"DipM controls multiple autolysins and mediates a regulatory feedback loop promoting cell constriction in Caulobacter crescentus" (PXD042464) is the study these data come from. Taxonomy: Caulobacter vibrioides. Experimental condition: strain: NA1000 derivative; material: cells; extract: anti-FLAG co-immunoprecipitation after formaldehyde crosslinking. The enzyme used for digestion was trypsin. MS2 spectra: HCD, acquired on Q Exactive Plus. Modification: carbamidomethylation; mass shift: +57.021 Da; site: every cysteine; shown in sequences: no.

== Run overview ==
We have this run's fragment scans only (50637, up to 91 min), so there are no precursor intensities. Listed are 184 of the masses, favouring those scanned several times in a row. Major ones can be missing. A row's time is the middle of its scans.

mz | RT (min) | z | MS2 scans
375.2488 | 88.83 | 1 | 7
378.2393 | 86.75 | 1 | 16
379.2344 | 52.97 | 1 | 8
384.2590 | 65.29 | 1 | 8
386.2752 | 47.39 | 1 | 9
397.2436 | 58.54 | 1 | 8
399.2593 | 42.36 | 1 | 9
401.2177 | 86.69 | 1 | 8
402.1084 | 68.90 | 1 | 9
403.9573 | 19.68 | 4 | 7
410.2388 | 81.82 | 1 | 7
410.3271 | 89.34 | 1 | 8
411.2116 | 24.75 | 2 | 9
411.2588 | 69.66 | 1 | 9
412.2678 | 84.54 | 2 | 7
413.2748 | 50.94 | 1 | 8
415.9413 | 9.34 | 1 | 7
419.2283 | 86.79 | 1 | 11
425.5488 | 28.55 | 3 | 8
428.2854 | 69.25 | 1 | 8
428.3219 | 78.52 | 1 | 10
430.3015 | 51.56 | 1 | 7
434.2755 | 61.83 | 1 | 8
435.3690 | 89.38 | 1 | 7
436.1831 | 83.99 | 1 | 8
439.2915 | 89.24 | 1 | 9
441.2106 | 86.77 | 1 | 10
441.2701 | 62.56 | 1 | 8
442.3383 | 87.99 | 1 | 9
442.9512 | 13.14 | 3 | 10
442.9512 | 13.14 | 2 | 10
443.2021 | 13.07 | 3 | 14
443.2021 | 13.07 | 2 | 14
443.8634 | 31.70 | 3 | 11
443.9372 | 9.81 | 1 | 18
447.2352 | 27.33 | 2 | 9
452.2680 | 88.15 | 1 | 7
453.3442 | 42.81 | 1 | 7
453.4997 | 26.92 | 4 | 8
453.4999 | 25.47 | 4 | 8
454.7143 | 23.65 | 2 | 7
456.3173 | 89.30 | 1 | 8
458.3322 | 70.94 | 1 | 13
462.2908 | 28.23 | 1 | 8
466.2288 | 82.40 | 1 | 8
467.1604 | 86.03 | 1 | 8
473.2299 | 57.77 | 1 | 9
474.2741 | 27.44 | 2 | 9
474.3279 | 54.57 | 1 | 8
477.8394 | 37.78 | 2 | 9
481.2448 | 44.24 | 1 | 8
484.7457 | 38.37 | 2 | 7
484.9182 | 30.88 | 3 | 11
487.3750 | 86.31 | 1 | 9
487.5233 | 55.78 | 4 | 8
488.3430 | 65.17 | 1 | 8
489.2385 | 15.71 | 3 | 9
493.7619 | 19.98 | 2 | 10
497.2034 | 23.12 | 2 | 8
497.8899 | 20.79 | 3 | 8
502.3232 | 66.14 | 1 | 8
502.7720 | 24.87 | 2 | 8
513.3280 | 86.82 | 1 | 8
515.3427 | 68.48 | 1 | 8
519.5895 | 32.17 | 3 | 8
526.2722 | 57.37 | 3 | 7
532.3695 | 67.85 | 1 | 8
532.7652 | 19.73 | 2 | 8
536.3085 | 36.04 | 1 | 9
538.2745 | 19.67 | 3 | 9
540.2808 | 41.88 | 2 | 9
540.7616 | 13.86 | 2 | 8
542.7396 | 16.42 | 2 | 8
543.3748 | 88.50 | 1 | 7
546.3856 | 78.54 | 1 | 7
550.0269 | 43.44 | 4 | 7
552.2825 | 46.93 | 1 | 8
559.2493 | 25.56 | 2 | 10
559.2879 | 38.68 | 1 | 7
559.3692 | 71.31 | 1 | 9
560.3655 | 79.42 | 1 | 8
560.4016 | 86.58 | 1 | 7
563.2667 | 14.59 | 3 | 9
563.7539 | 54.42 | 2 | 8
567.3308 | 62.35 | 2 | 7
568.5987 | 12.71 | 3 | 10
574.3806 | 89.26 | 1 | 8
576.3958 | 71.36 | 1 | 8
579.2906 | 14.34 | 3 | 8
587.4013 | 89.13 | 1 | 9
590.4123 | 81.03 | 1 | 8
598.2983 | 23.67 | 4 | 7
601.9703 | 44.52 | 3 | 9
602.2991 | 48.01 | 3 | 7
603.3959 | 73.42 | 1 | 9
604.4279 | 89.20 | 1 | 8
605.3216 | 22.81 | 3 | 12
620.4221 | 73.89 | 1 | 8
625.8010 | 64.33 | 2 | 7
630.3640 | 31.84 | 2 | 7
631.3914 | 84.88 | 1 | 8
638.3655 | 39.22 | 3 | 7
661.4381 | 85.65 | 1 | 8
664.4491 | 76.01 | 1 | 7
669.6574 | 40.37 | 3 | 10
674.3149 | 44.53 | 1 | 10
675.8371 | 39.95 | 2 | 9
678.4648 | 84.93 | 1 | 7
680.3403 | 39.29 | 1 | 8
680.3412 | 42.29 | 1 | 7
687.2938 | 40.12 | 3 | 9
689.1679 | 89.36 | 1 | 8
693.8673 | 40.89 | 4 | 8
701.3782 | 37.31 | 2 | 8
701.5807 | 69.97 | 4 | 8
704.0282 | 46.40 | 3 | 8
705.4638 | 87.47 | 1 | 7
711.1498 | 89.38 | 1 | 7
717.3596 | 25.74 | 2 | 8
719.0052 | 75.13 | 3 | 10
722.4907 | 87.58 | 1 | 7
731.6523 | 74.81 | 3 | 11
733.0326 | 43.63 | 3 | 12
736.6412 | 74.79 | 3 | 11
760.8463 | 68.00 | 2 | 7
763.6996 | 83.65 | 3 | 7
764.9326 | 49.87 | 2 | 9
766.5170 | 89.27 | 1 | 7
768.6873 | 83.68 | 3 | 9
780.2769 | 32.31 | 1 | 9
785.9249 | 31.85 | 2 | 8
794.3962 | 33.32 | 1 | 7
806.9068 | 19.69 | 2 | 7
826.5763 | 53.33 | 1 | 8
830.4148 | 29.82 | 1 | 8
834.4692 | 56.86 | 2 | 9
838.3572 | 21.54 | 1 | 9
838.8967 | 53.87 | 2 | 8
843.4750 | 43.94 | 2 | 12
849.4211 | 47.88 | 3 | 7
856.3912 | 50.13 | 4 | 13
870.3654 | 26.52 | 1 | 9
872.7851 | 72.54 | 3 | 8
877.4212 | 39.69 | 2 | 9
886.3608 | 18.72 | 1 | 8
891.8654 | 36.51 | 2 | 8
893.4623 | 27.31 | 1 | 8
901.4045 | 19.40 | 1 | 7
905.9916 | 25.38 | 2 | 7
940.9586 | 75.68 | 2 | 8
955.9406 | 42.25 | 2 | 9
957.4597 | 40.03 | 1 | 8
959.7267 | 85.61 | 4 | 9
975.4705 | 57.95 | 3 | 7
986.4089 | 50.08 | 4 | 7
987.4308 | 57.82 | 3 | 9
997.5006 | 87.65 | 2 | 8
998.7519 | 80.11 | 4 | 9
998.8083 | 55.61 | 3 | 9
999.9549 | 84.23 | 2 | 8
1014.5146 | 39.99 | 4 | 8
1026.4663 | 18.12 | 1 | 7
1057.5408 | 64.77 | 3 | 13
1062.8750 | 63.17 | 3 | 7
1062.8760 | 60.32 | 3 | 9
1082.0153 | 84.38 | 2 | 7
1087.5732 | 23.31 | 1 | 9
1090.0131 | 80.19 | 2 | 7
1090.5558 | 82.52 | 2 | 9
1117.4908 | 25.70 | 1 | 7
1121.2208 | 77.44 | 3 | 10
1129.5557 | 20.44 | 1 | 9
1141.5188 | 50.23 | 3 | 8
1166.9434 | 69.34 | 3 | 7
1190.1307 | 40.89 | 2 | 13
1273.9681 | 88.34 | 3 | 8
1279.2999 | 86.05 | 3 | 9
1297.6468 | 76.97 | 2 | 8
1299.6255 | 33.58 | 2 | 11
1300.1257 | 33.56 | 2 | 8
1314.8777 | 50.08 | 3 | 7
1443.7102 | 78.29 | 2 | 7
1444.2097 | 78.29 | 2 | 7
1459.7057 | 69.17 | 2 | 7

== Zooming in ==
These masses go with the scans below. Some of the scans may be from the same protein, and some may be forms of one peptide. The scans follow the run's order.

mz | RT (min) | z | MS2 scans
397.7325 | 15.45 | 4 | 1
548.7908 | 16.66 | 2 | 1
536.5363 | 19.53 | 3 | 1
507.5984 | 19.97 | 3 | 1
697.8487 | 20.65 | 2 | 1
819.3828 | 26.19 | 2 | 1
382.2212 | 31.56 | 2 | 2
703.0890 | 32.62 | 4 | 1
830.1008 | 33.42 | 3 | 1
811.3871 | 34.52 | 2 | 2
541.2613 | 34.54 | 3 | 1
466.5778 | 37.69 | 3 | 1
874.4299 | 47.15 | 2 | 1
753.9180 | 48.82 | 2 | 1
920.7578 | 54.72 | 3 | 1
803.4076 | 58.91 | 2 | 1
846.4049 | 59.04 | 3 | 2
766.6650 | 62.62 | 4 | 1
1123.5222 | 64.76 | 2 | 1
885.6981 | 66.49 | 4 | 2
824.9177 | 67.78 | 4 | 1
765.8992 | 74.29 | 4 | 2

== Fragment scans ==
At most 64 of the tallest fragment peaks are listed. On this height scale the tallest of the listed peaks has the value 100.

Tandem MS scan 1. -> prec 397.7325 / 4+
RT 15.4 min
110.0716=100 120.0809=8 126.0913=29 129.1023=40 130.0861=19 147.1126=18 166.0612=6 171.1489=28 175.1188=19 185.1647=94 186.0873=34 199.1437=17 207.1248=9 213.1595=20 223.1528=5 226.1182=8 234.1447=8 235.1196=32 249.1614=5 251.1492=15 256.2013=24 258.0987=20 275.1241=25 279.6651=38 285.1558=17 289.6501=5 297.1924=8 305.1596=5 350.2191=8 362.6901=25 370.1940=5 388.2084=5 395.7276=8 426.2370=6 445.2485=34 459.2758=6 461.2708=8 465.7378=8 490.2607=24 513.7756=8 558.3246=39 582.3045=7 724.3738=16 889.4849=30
Fragment matches: 147.1126: y1 +K; 234.1447: y2 +S; 461.2708: y5 +GAV; 558.3246: y6 +P; 279.6651: y6^2; 889.4849: y9 +PPH; 445.2485: y9^2; 513.7756: y10^2 +H; 582.3045: y11^2 +H; 426.2370: y12^3 +L; 213.1595: b2 +LV; 350.2191: b6^2; 129.1023: y1-H2O; 130.0861: y1-NH3; 388.2084: y8-NH3^2; 185.1647: a2; 171.1489: int. VV-CO; 199.1437: int. VV; 207.1248: int. HP-CO; 223.1528: int. LH-CO; 226.1182: int. PGA; 235.1196: int. HP; 251.1492: int. LH; 275.1241: int. HH; 110.0716: imm. H
Rank 1: LVVLHHPPHPGAVSK
Assignment confidence: 99%

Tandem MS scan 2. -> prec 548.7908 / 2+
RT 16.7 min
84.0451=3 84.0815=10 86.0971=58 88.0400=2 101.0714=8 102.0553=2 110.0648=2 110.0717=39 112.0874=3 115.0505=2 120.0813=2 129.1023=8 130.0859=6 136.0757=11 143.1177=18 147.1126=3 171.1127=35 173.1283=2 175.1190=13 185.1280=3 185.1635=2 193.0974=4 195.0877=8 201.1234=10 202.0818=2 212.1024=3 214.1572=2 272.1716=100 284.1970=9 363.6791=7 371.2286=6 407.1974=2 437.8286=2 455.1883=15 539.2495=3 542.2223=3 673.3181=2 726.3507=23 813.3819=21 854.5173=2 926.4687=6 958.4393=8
Fragment matches: 175.1190: y1 +R; 272.1716: y2 +P; 726.3507: y6; 363.6791: y6^2; 813.3819: y7 +S; 407.1974: y7^2; 926.4687: y8 +L; 171.1127: b2 +VA; 284.1970: b3 +L; 371.2286: b4 +S; 143.1177: a2; 173.1283: int. LS-CO; 185.1280: int. AL; 201.1234: int. LS; 212.1024: int. PN; 455.1883: int. PNQD; 84.0451: imm. Q-NH3; 86.0971: imm. L/I; 88.0400: imm. D; 101.0714: imm. Q; 112.0874: imm. R-NH3
Rank 1: VALSPNQDPR
Assignment confidence: 99%

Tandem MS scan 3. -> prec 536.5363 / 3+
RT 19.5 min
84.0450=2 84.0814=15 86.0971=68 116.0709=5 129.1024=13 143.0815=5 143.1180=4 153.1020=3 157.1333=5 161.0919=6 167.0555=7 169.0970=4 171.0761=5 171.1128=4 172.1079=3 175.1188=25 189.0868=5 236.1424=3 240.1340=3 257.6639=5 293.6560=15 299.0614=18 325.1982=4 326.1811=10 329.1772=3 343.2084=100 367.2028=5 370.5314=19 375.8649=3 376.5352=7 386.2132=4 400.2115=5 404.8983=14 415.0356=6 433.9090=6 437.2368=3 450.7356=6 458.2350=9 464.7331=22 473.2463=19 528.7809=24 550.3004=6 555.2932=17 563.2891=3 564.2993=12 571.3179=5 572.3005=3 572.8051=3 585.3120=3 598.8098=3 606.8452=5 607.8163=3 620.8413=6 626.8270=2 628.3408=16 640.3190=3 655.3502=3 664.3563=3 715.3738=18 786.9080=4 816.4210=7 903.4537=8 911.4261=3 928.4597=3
Fragment matches: nothing assigned
Rank 1: none found

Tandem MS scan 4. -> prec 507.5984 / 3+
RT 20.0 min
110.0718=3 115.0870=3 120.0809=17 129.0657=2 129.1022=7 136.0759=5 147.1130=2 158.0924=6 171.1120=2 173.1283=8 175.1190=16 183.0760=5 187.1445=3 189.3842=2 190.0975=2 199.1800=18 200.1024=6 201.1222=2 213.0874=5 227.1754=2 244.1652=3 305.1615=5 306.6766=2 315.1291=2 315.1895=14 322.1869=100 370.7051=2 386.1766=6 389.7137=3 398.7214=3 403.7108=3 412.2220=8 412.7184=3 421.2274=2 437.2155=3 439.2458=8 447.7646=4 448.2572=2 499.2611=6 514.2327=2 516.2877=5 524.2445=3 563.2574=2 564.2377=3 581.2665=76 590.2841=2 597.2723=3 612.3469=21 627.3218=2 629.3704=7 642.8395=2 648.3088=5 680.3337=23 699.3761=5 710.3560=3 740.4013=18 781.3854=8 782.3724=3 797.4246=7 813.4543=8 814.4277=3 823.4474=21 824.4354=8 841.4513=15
Fragment matches: 175.1190: y1 +R; 322.1869: y2 +F; 437.2155: y3 +D; 524.2445: y4 +S; 581.2665: y5 +G; 680.3337: y6 +V; 781.3854: y7 +T; 227.1754: b2 +LI; 612.3469: b5 +RND; 306.6766: b5^2; 740.4013: b6 +Q; 370.7051: b6^2; 841.4513: b7 +T; 421.2274: b7^2; 158.0924: y1-NH3; 305.1615: y2-NH3; 563.2574: y5-H2O; 564.2377: y5-NH3; 823.4474: b7-H2O; 412.2220: b7-H2O^2; 412.7184: b7-NH3^2; 199.1800: a2; 813.4543: a7; 173.1283: int. TV-CO; 201.1222: int. TV; 386.1766: int. RND; 499.2611: int. IRND; 514.2327: int. RNDQ; 120.0809: imm. F
Rank 1: LIRNDQTVGSDFR
Assignment confidence: 99%

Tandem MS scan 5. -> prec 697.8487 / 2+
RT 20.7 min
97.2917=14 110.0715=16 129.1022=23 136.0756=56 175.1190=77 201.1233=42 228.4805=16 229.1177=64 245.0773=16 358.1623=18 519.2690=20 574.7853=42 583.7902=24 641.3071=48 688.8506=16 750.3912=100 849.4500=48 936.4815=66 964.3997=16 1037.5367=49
Fragment matches: 175.1190: y1 +R; 750.3912: y6; 849.4500: y7 +V; 936.4815: y8 +S; 1037.5367: y9 +T; 519.2690: y9^2; 583.7902: y10^2 +E; 641.3071: y11^2 +D; 229.1177: b2 +LD; 358.1623: b3 +E; 574.7853: y10-H2O^2; 201.1233: a2; 688.8506: precursor-H2O^2; 245.0773: int. DE
Rank 1: LDETSVGKNFER
Assignment confidence: 99%

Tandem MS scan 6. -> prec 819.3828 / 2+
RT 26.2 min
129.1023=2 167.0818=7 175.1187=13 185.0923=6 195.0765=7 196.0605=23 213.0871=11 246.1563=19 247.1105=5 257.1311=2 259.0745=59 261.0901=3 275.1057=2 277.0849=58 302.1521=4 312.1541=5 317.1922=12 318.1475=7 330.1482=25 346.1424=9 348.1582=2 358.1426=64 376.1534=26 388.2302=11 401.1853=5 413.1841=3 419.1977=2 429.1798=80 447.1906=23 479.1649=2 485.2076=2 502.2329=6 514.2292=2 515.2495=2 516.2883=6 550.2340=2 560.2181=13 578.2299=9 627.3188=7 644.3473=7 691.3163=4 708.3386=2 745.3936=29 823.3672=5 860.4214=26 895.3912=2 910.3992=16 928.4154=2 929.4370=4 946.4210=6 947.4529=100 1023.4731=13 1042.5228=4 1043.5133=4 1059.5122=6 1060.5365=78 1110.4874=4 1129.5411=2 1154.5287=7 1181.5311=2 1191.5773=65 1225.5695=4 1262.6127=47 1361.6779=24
Fragment matches: 175.1187: y1 +R; 246.1563: y2 +A; 317.1922: y3 +A; 388.2302: y4 +A; 516.2883: y5 +Q; 644.3473: y6 +Q; 745.3936: y7 +T; 860.4214: y8 +D; 947.4529: y9 +S; 1060.5365: y10 +L; 1191.5773: y11 +M; 1262.6127: y12 +A; 1361.6779: y13 +V; 277.0849: b2 +EM(ox); 376.1534: b3 +V; 447.1906: b4 +A; 578.2299: b5 +M; 691.3163: b6 +L; 627.3188: y6-NH3; 929.4370: y9-H2O; 1042.5228: y10-H2O; 1043.5133: y10-NH3; 213.0871: b2-CH4SO; 259.0745: b2-H2O; 312.1541: b3-CH4SO; 358.1426: b3-H2O; 429.1798: b4-H2O; 514.2292: b5-CH4SO; 560.2181: b5-H2O; 348.1582: a3; 419.1977: a4; 550.2340: a5; 247.1105: int. M(ox)V; 302.1521: int. VAM; 318.1475: int. M(ox)VA
Rank 1: EM(ox)VAMLSDTQQAAAR
Assignment confidence: 75%
Lower-ranked matches: something else - 25%

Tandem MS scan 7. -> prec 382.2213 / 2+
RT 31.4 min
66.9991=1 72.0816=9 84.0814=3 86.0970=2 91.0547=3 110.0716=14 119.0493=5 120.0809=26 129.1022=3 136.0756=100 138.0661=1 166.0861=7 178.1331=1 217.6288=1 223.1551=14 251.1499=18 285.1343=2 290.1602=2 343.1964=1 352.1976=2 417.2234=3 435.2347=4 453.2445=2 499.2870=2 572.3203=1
Fragment matches: 166.0861: y1 +F; 499.2870: b5; 129.1022: a2; 343.1964: int. VKD; 72.0816: imm. V; 84.0814: imm. K-NH3; 120.0809: imm. F
Rank 1: GVKDVVF
Assignment confidence: 35%
Lower-ranked matches: something else - 65%

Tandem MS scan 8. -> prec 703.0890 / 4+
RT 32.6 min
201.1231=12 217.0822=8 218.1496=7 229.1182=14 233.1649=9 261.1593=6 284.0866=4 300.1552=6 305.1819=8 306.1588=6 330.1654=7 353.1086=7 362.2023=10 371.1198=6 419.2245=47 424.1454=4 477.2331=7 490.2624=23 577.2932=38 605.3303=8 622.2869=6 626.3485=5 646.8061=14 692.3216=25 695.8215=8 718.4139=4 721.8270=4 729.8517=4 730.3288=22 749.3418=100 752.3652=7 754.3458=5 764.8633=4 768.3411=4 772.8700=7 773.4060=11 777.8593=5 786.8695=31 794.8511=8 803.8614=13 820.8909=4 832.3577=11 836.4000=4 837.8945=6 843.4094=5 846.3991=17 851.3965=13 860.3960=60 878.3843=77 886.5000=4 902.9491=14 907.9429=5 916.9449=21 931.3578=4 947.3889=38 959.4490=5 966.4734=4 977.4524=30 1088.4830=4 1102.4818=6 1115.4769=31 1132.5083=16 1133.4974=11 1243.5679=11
Fragment matches: 218.1496: y2 +AK; 305.1819: y3 +S; 362.2023: y4 +G; 419.2245: y5 +G; 490.2624: y6 +A; 577.2932: y7 +S; 692.3216: y8 +D; 749.3418: y9 +G; 878.3843: y10 +E; 977.4524: y11 +V; 300.1552: b3 +LAD; 832.3577: b7; 947.3889: b8 +D; 1115.4769: b10 +PA; 1243.5679: b11 +K; 622.2869: b11^2; 730.3288: b13^2 +SE; 786.8695: b14^2 +I; 860.3960: b15^2 +F; 916.9449: b16^2 +I; 966.4734: b17^2 +V; 201.1231: y2-NH3; 959.4490: y11-H2O; 777.8593: b14-H2O^2; 851.3965: b15-H2O^2; 907.9429: b16-H2O^2; 217.0822: int. SE; 229.1182: int. VE; 233.1649: int. IF-CO; 261.1593: int. IF; 330.1654: int. SEI; 477.2331: int. SEIF; 626.3485: int. PAKSEI
Rank 1: LADCSERDPAKSEIFIVEGDSAGGSAK
Assignment confidence: 99%

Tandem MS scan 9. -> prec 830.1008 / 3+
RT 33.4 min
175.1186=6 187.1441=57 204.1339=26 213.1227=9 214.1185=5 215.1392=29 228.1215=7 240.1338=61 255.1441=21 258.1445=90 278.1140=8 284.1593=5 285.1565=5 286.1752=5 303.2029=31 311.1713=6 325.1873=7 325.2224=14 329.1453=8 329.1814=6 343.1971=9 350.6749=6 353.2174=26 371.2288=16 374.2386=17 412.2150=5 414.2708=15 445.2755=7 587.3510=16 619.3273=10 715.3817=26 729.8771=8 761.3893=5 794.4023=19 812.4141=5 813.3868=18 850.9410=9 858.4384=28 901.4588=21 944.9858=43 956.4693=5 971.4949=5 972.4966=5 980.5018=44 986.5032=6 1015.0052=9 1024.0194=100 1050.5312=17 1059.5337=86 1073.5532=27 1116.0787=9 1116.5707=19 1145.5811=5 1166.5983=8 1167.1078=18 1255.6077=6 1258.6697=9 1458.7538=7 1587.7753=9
Fragment matches: 204.1339: y2 +GK; 303.2029: y3 +V; 374.2386: y4 +A; 445.2755: y5 +A; 587.3510: y7 +AA; 1073.5532: y12; 1258.6697: y14 +GK; 1458.7538: y16 +AE; 729.8771: y16^2; 1587.7753: y17 +E; 794.4023: y17^2; 850.9410: y18^2 +L; 901.4588: y19^2 +T; 944.9858: y20^2 +S; 980.5018: y21^2 +A; 1024.0194: y22^2 +S; 1059.5337: y23^2 +A; 1116.0787: y24^2 +L; 1166.5983: y25^2 +T; 258.1445: b3 +GVT; 371.2288: b4 +L; 286.1752: y3-NH3; 971.4949: y21-H2O^2; 1015.0052: y22-H2O^2; 1050.5312: y23-H2O^2; 240.1338: b3-H2O; 353.2174: b4-H2O; 187.1441: int. TL-CO; 214.1185: int. AAA; 215.1392: int. TL; 285.1565: int. AAAA; 329.1453: int. DAAA; 343.1971: int. LASA; 1116.5707: y24^2 13C; 1167.1078: y25^2 13C
Rank 1: GVTLASASTLEAEGKGADKDAAAAVGK
Assignment confidence: 99%

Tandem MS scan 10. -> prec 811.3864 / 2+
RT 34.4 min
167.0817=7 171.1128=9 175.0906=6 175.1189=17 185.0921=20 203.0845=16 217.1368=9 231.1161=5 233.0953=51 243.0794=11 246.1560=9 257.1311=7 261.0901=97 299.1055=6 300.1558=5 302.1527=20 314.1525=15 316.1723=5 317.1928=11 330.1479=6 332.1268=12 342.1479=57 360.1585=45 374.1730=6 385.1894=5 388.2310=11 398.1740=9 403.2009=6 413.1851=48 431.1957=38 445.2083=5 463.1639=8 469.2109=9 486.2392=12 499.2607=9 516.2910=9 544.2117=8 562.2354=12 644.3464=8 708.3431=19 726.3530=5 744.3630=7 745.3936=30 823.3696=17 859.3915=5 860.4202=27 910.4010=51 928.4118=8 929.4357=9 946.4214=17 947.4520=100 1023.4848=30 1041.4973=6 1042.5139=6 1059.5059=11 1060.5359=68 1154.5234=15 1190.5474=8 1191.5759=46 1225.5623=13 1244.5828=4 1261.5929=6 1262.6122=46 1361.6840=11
Fragment matches: 175.1189: y1 +R; 246.1560: y2 +A; 317.1928: y3 +A; 388.2310: y4 +A; 516.2910: y5 +Q; 644.3464: y6 +Q; 745.3936: y7 +T; 860.4202: y8 +D; 947.4520: y9 +S; 1060.5359: y10 +L; 1191.5759: y11 +M; 1262.6122: y12 +A; 1361.6840: y13 +V; 261.0901: b2 +EM; 360.1585: b3 +V; 431.1957: b4 +A; 562.2354: b5 +M; 499.2607: y5-NH3; 929.4357: y9-H2O; 243.0794: b2-H2O; 342.1479: b3-H2O; 413.1851: b4-H2O; 233.0953: a2; 403.2009: a4; 171.1128: int. VA; 175.0906: int. AM-CO; 203.0845: int. AM; 231.1161: int. MV; 302.1527: int. MVA
Rank 1: EMVAMLSDTQQAAAR
Assignment confidence: 75%
Lower-ranked matches: something else - 25%

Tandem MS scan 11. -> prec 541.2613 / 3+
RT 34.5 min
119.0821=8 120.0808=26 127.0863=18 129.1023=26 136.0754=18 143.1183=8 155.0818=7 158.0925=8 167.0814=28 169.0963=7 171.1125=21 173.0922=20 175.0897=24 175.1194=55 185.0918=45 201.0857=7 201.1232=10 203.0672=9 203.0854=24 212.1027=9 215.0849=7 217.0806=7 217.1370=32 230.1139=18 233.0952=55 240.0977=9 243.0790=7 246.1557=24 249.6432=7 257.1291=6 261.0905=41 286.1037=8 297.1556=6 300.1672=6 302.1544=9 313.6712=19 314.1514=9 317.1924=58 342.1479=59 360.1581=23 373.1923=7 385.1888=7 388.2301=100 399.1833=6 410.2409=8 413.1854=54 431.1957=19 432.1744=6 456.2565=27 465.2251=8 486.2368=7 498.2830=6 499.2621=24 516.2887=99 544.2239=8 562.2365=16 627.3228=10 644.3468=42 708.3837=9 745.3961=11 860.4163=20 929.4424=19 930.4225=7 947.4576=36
Fragment matches: 175.1194: y1 +R; 246.1557: y2 +A; 317.1924: y3 +A; 388.2301: y4 +A; 516.2887: y5 +Q; 644.3468: y6 +Q; 745.3961: y7 +T; 860.4163: y8 +D; 947.4576: y9 +S; 261.0905: b2 +EM; 360.1581: b3 +V; 431.1957: b4 +A; 562.2365: b5 +M; 158.0925: y1-NH3; 300.1672: y3-NH3; 499.2621: y5-NH3; 627.3228: y6-NH3; 929.4424: y9-H2O; 930.4225: y9-NH3; 465.2251: y9-H2O^2; 243.0790: b2-H2O; 342.1479: b3-H2O; 413.1854: b4-H2O; 544.2239: b5-H2O; 233.0952: a2; 143.1183: int. VA-CO; 171.1125: int. VA; 175.0897: int. AM-CO; 201.1232: int. LS; 203.0672: int. SD; 203.0854: int. AM; 212.1027: int. TQ-H2O; 217.0806: int. DT; 230.1139: int. TQ; 302.1544: int. MVA; 432.1744: int. SDTQ
Rank 1: EMVAMLSDTQQAAAR
Assignment confidence: 75%
Lower-ranked matches: something else - 25%

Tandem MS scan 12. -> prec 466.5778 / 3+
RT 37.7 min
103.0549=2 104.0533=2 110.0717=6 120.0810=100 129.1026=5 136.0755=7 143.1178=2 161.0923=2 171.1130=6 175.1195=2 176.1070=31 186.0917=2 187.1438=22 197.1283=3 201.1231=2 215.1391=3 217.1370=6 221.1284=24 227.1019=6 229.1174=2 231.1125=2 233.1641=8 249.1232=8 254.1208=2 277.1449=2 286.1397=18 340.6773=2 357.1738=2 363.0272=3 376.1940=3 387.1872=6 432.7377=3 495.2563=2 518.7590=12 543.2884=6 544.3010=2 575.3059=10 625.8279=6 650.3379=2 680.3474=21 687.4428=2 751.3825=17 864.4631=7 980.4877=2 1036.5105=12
Fragment matches: 161.0923: y2 +AA; 387.1872: y4 +PE; 543.2884: y5 +R; 680.3474: y6 +H; 340.6773: y6^2; 751.3825: y7 +A; 376.1940: y7^2; 864.4631: y8 +L; 432.7377: y8^2; 1036.5105: y10 +GD; 518.7590: y10^2; 575.3059: y11^2 +L; 625.8279: y12^2 +T; 249.1232: b2 +FT; 231.1125: b2-H2O; 221.1284: a2; 143.1178: int. LG-CO; 171.1130: int. LG; 187.1438: int. TL-CO; 197.1283: int. TL-H2O; 201.1231: int. DL-CO; 215.1391: int. TL; 227.1019: int. PE; 229.1174: int. DL; 286.1397: int. LGD; 357.1738: int. GDLA; 110.0717: imm. H; 120.0810: imm. F
Rank 1: FTLGDLAHRPEAA
Assignment confidence: 99%

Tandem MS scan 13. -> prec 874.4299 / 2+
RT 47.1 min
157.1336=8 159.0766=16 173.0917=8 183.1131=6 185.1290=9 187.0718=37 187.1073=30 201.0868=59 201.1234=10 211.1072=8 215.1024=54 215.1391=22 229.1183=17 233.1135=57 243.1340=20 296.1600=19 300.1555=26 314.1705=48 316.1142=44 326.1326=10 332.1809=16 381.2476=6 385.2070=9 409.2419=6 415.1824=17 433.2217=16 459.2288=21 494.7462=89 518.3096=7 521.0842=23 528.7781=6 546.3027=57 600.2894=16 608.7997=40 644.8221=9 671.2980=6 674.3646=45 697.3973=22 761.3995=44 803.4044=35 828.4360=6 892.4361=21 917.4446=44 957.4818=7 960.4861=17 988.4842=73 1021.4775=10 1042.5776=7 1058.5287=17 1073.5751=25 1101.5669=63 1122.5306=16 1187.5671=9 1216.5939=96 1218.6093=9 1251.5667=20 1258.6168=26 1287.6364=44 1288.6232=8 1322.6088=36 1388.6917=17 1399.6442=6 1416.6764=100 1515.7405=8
Fragment matches: 233.1135: y2 +DV; 332.1809: y3 +V; 433.2217: b3 +REF; 546.3027: b4 +I; 674.3646: b5 +Q; 803.4044: b6 +E; 917.4446: b7 +N; 459.2288: b7^2; 988.4842: b8 +A; 494.7462: b8^2; 1101.5669: b9 +L; 1216.5939: b10 +D; 608.7997: b10^2; 1287.6364: b11 +A; 1416.6764: b12 +E; 1515.7405: b13 +V; 215.1024: y2-H2O; 314.1705: y3-H2O; 600.2894: b10-NH3^2; 1399.6442: b12-NH3; 518.3096: a4; 960.4861: a8; 1073.5751: a9; 157.1336: int. AL-CO; 159.0766: int. DA-CO; 173.0917: int. AE-CO; 185.1290: int. AL; 187.0718: int. DA; 201.0868: int. AE; 201.1234: int. LD-CO; 229.1183: int. LD; 300.1555: int. ALD; 316.1142: int. DAE; 415.1824: int. DAEV
Rank 1: REFIQENALDAEVDV
Assignment confidence: 99%
Another precursor seems to contribute: EIAIAETEMPGLM(ox)ATR, 2+, precursor 874.93. Ions: 243.1340: b2; 761.3995: y7; 892.4361: y8; 1021.4775: y9; 1122.5306: y10; 1251.5667: y11; 1322.6088: y12

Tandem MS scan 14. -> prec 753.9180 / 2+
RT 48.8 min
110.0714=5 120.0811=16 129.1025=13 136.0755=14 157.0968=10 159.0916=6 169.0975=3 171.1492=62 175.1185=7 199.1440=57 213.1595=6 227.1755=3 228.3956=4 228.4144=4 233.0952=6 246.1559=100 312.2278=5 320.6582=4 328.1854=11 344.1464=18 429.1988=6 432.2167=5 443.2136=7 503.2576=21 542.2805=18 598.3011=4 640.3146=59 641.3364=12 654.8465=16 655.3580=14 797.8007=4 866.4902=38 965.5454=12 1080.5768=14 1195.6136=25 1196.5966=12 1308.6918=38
Fragment matches: 175.1185: y1 +R; 246.1559: y2 +A; 432.2167: y4 +AD; 503.2576: y5 +A; 640.3146: y6 +H; 866.4902: y8 +LL; 965.5454: y9 +V; 1080.5768: y10 +D; 1195.6136: y11 +D; 598.3011: y11^2; 1308.6918: y12 +L; 654.8465: y12^2; 199.1440: b2 +VV; 312.2278: b3 +L; 542.2805: b5 +DD; 171.1492: a2; 213.1595: int. VL; 227.1755: int. LL; 328.1854: int. VLD; 344.1464: int. LDD; 443.2136: int. VLDD; 110.0714: imm. H
Rank 1: VVLDDVLLHAADAR
Assignment confidence: 99%

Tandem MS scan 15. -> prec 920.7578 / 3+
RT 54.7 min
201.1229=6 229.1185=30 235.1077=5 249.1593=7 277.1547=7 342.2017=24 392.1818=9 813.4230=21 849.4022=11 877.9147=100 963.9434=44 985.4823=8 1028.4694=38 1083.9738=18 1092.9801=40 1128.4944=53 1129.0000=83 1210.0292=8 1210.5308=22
Fragment matches: 813.4230: y7; 985.4823: y9 +GD; 849.4022: y15^2; 877.9147: y16^2 +G; 963.9434: y18^2 +GD; 1028.4694: y19^2 +E; 1092.9801: y20^2 +E; 1128.4944: y21^2 +A; 1210.0292: y22^2 +Y; 229.1185: b2 +LD; 342.2017: b3 +L; 1083.9738: y20-H2O^2; 201.1229: a2; 235.1077: int. YA; 249.1593: int. LY-CO; 277.1547: int. LY; 392.1818: int. DLY; 1129.0000: y21^2 13C; 1210.5308: y22^2 13C
Rank 1: LDLYAEEGDGPWSGERGDTGFVFSR
Assignment confidence: 90%

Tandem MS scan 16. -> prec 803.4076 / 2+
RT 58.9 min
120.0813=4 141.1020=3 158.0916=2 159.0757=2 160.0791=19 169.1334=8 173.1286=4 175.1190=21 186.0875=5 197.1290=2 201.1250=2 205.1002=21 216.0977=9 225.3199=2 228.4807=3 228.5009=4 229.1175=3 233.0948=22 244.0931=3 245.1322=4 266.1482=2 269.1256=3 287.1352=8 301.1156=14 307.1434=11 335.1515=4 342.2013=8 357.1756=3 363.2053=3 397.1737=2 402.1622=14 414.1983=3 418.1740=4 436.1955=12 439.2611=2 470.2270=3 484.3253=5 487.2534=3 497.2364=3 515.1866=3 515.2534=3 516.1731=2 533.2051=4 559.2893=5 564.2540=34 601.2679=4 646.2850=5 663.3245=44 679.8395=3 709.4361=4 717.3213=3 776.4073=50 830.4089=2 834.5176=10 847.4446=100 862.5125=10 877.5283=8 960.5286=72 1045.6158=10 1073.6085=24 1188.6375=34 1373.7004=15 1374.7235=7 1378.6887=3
Fragment matches: 175.1190: y1 +R; 335.1515: y2 +C; 436.1955: y3 +T; 564.2540: y4 +Q; 663.3245: y5 +V; 776.4073: y6 +L; 847.4446: y7 +A; 960.5286: y8 +L; 1073.6085: y9 +L; 1188.6375: y10 +D; 233.0948: b2 +MT; 418.1740: b4 +GQ; 533.2051: b5 +D; 646.2850: b6 +L; 830.4089: b8 +LA; 158.0916: y1-NH3; 515.1866: b5-H2O; 516.1731: b5-NH3; 205.1002: a2; 159.0757: int. TG; 186.0875: int. GQ; 201.1250: int. DL-CO; 216.0977: int. QD-CO; 229.1175: int. DL; 244.0931: int. QD; 269.1256: int. TGQ-H2O; 287.1352: int. TGQ; 301.1156: int. GQD; 342.2013: int. DLL; 357.1756: int. QDL; 402.1622: int. TGQD; 414.1983: int. GQDL
Rank 1: MTGQDLLALVQTCR
Assignment confidence: 99%

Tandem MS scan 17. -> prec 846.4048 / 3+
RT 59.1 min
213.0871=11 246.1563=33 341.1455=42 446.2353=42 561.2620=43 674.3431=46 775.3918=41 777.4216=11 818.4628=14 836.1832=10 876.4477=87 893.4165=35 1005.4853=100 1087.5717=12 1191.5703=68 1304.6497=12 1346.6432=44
Fragment matches: 246.1563: y2 +AR; 446.2353: y4 +AE; 561.2620: y5 +D; 674.3431: y6 +L; 775.3918: y7 +T; 876.4477: y8 +T; 1005.4853: y9 +E; 1191.5703: y10 +W; 1304.6497: y11 +L; 893.4165: b8; 1346.6432: b12; 213.0871: int. PD; 341.1455: int. PDQ
Rank 1: YKGLGEMNPDQLWETTLDAEAR
Assignment confidence: 90%

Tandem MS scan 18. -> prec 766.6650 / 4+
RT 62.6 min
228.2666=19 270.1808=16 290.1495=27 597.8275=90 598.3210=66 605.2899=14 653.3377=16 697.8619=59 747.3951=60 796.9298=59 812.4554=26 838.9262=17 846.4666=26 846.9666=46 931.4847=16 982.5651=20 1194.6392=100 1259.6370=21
Fragment matches: 812.4554: y6; 982.5651: y8 +AV; 1194.6392: y10 +PD; 597.8275: y10^2; 697.8619: y12^2 +AE; 747.3951: y13^2 +V; 796.9298: y14^2 +V; 846.4666: y15^2 +V; 605.2899: b6; 931.4847: b10; 1259.6370: b13 +VND; 653.3377: y11-H2O^2; 270.1808: int. GVI; 846.9666: y15^2 13C
Rank 1: STGPYVGVIGVNDIVVVAEPDAVLVCHRK
Assignment confidence: 90%

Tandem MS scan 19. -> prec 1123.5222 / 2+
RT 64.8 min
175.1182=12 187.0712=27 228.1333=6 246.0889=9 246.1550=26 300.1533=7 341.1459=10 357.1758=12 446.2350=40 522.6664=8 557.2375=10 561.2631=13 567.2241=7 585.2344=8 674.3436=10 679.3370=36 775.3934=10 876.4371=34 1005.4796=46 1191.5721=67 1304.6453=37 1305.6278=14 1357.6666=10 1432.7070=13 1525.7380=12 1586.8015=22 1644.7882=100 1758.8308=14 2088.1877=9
Relative to scan 17, this peptide measures about 291.16 Da lighter. Shared peaks include scan 17's y4, y5, y6, y7, y8, y9, y10 and y11.
Fragment matches: 175.1182: y1 +R; 246.1550: y2 +A; 446.2350: y4 +AE; 561.2631: y5 +D; 674.3436: y6 +L; 775.3934: y7 +T; 876.4371: y8 +T; 1005.4796: y9 +E; 1191.5721: y10 +W; 1304.6453: y11 +L; 1432.7070: y12 +Q; 1644.7882: y14 +PD; 1758.8308: y15 +N; 228.1333: b3 +GLG; 357.1758: b4 +E; 585.2344: b6-NH3; 187.0712: int. GE; 246.0889: int. MN; 300.1533: int. LGE; 341.1459: int. PDQ
Rank 1: GLGEMNPDQLWETTLDAEAR
Assignment confidence: 99%

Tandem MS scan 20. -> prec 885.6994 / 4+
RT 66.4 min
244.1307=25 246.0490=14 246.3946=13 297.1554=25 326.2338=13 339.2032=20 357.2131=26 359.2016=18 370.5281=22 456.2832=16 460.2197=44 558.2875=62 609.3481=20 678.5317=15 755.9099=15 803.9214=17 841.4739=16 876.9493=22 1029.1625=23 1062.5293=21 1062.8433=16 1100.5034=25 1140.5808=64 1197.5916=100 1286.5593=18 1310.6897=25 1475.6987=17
Fragment matches: 558.2875: y5; 1100.5034: y9; 244.1307: b2 +DK; 357.2131: b3 +L; 456.2832: b4 +V; 339.2032: b3-H2O
Rank 1: DKLVSSEVRPAVEGLVSEGLSTWFEEHPNEAK
Assignment confidence: 60%
Lower-ranked matches: something else - 40%

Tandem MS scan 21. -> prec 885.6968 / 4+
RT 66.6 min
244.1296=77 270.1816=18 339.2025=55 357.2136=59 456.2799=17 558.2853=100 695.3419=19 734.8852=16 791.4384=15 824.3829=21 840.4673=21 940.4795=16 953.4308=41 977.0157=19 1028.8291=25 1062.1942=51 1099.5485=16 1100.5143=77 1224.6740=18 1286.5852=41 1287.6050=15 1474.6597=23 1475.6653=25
Fragment matches: 558.2853: y5; 695.3419: y6 +H; 824.3829: y7 +E; 953.4308: y8 +E; 1100.5143: y9 +F; 1286.5852: y10 +W; 1474.6597: y12 +ST; 1028.8291: y28^3; 1099.5485: y30^3 +LV; 244.1296: b2 +DK; 357.2136: b3 +L; 456.2799: b4 +V; 840.4673: b16^2; 977.0157: b19^2 +SEG; 339.2025: b3-H2O; 270.1816: int. GLV; 1475.6653: y12 13C
Rank 1: DKLVSSEVRPAVEGLVSEGLSTWFEEHPNEAK
Assignment confidence: 90%

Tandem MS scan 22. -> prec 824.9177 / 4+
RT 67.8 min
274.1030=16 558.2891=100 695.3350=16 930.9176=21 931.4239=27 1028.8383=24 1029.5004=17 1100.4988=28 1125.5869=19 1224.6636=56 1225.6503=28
Relative to scan 21, this peptide measures about 243.12 Da lighter. The peaks in common include that scan's y5, y6, y9 and y28^3.
Fragment matches: 558.2891: y5; 695.3350: y6 +H; 1100.4988: y9 +FEE; 930.9176: y16^2; 1028.8383: y28^3; 1224.6636: b12; 274.1030: int. SEG; 931.4239: y16^2 13C
Rank 1: LVSSEVRPAVEGLVSEGLSTWFEEHPNEAK
Assignment confidence: 60%
Lower-ranked matches: something else - 40%

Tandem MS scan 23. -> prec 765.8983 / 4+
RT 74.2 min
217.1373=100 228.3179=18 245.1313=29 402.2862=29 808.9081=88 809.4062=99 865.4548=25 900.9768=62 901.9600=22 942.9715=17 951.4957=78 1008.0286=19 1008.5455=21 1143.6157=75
Fragment matches: 402.2862: y3 +KVR; 808.9081: y15^2; 865.4548: y16^2 +L; 900.9768: y17^2 +A; 951.4957: y18^2 +T; 1008.0286: y19^2 +I; 1143.6157: y22^2 +GTL; 245.1313: b2 +ML; 942.9715: y18-NH3^2; 217.1373: a2; 809.4062: y15^2 13C
Rank 1: MLSSDQIGTLITALGAGIGRDDFNPDKVR
Assignment confidence: 90%

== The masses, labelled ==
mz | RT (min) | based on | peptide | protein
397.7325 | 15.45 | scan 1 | LVVLHHPPHPGAVSK | Phosphohydrolase, Icc family (A0A0H3C7L2)
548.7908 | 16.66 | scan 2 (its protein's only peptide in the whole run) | VALSPNQDPR | Oxidoreductase (A0A0H3C977) (rests on one peptide)
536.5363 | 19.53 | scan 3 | no label | -
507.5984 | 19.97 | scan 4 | LIRNDQTVGSDFR | Uncharacterized protein (A0A0H3CBW5)
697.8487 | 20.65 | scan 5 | LDETSVGKNFER | Uncharacterized protein (A0A0H3CBW5)
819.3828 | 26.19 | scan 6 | EM(ox)VAMLSDTQQAAAR (uncertain) | -
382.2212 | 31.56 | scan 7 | GVKDVVF (only a guess) | rplR, if the peptide is right
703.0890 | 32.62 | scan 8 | LADCSERDPAKSEIFIVEGDSAGGSAK | gyrB
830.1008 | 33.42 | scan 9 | GVTLASASTLEAEGKGADKDAAAAVGK | rplR
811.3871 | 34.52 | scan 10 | EMVAMLSDTQQAAAR (uncertain) | -
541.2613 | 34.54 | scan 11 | EMVAMLSDTQQAAAR (uncertain) | -
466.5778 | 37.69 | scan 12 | FTLGDLAHRPEAA | Phosphohydrolase, Icc family (A0A0H3C7L2)
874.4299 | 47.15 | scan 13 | REFIQENALDAEVDV | gyrB
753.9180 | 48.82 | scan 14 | VVLDDVLLHAADAR | gyrB
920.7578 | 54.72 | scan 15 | LDLYAEEGDGPWSGERGDTGFVFSR | gyrB
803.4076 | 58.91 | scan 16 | MTGQDLLALVQTCR | gyrB
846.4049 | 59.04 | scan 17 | YKGLGEMNPDQLWETTLDAEAR | gyrB
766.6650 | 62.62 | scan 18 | STGPYVGVIGVNDIVVVAEPDAVLVCHRK | mannose-1-phosphate guanylyltransferase (A0A0H3CDV9)
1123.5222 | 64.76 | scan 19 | GLGEMNPDQLWETTLDAEAR | gyrB
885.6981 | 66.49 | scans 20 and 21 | DKLVSSEVRPAVEGLVSEGLSTWFEEHPNEAK | gyrB
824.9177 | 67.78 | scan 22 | LVSSEVRPAVEGLVSEGLSTWFEEHPNEAK (uncertain) | gyrB, if the peptide is right
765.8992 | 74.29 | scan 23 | MLSSDQIGTLITALGAGIGRDDFNPDKVR | gyrB

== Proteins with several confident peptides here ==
- Scans 1 and 12: 2 peptides of Phosphohydrolase, Icc family (CCNA_01216, A0A0H3C7L2). These scans cover residues 181-195 and 293-305 of its 305 residues.
- Scans 4 and 5: 2 peptides of Uncharacterized protein (CCNA_03557, A0A0H3CBW5). These scans cover residues 183-195 and 220-231 of its 241 residues.
- Scans 8, 13, 14, 15, 16, 17, 19, 21 and 23: 9 peptides of DNA gyrase subunit B (gyrB, B8GXQ0). These scans cover residues 355-386, 424-450, 478-506, 591-604, 644-668, 677-690, 741-762 and 791-805 of its 805 residues. Scans 20 and 22 may belong here too.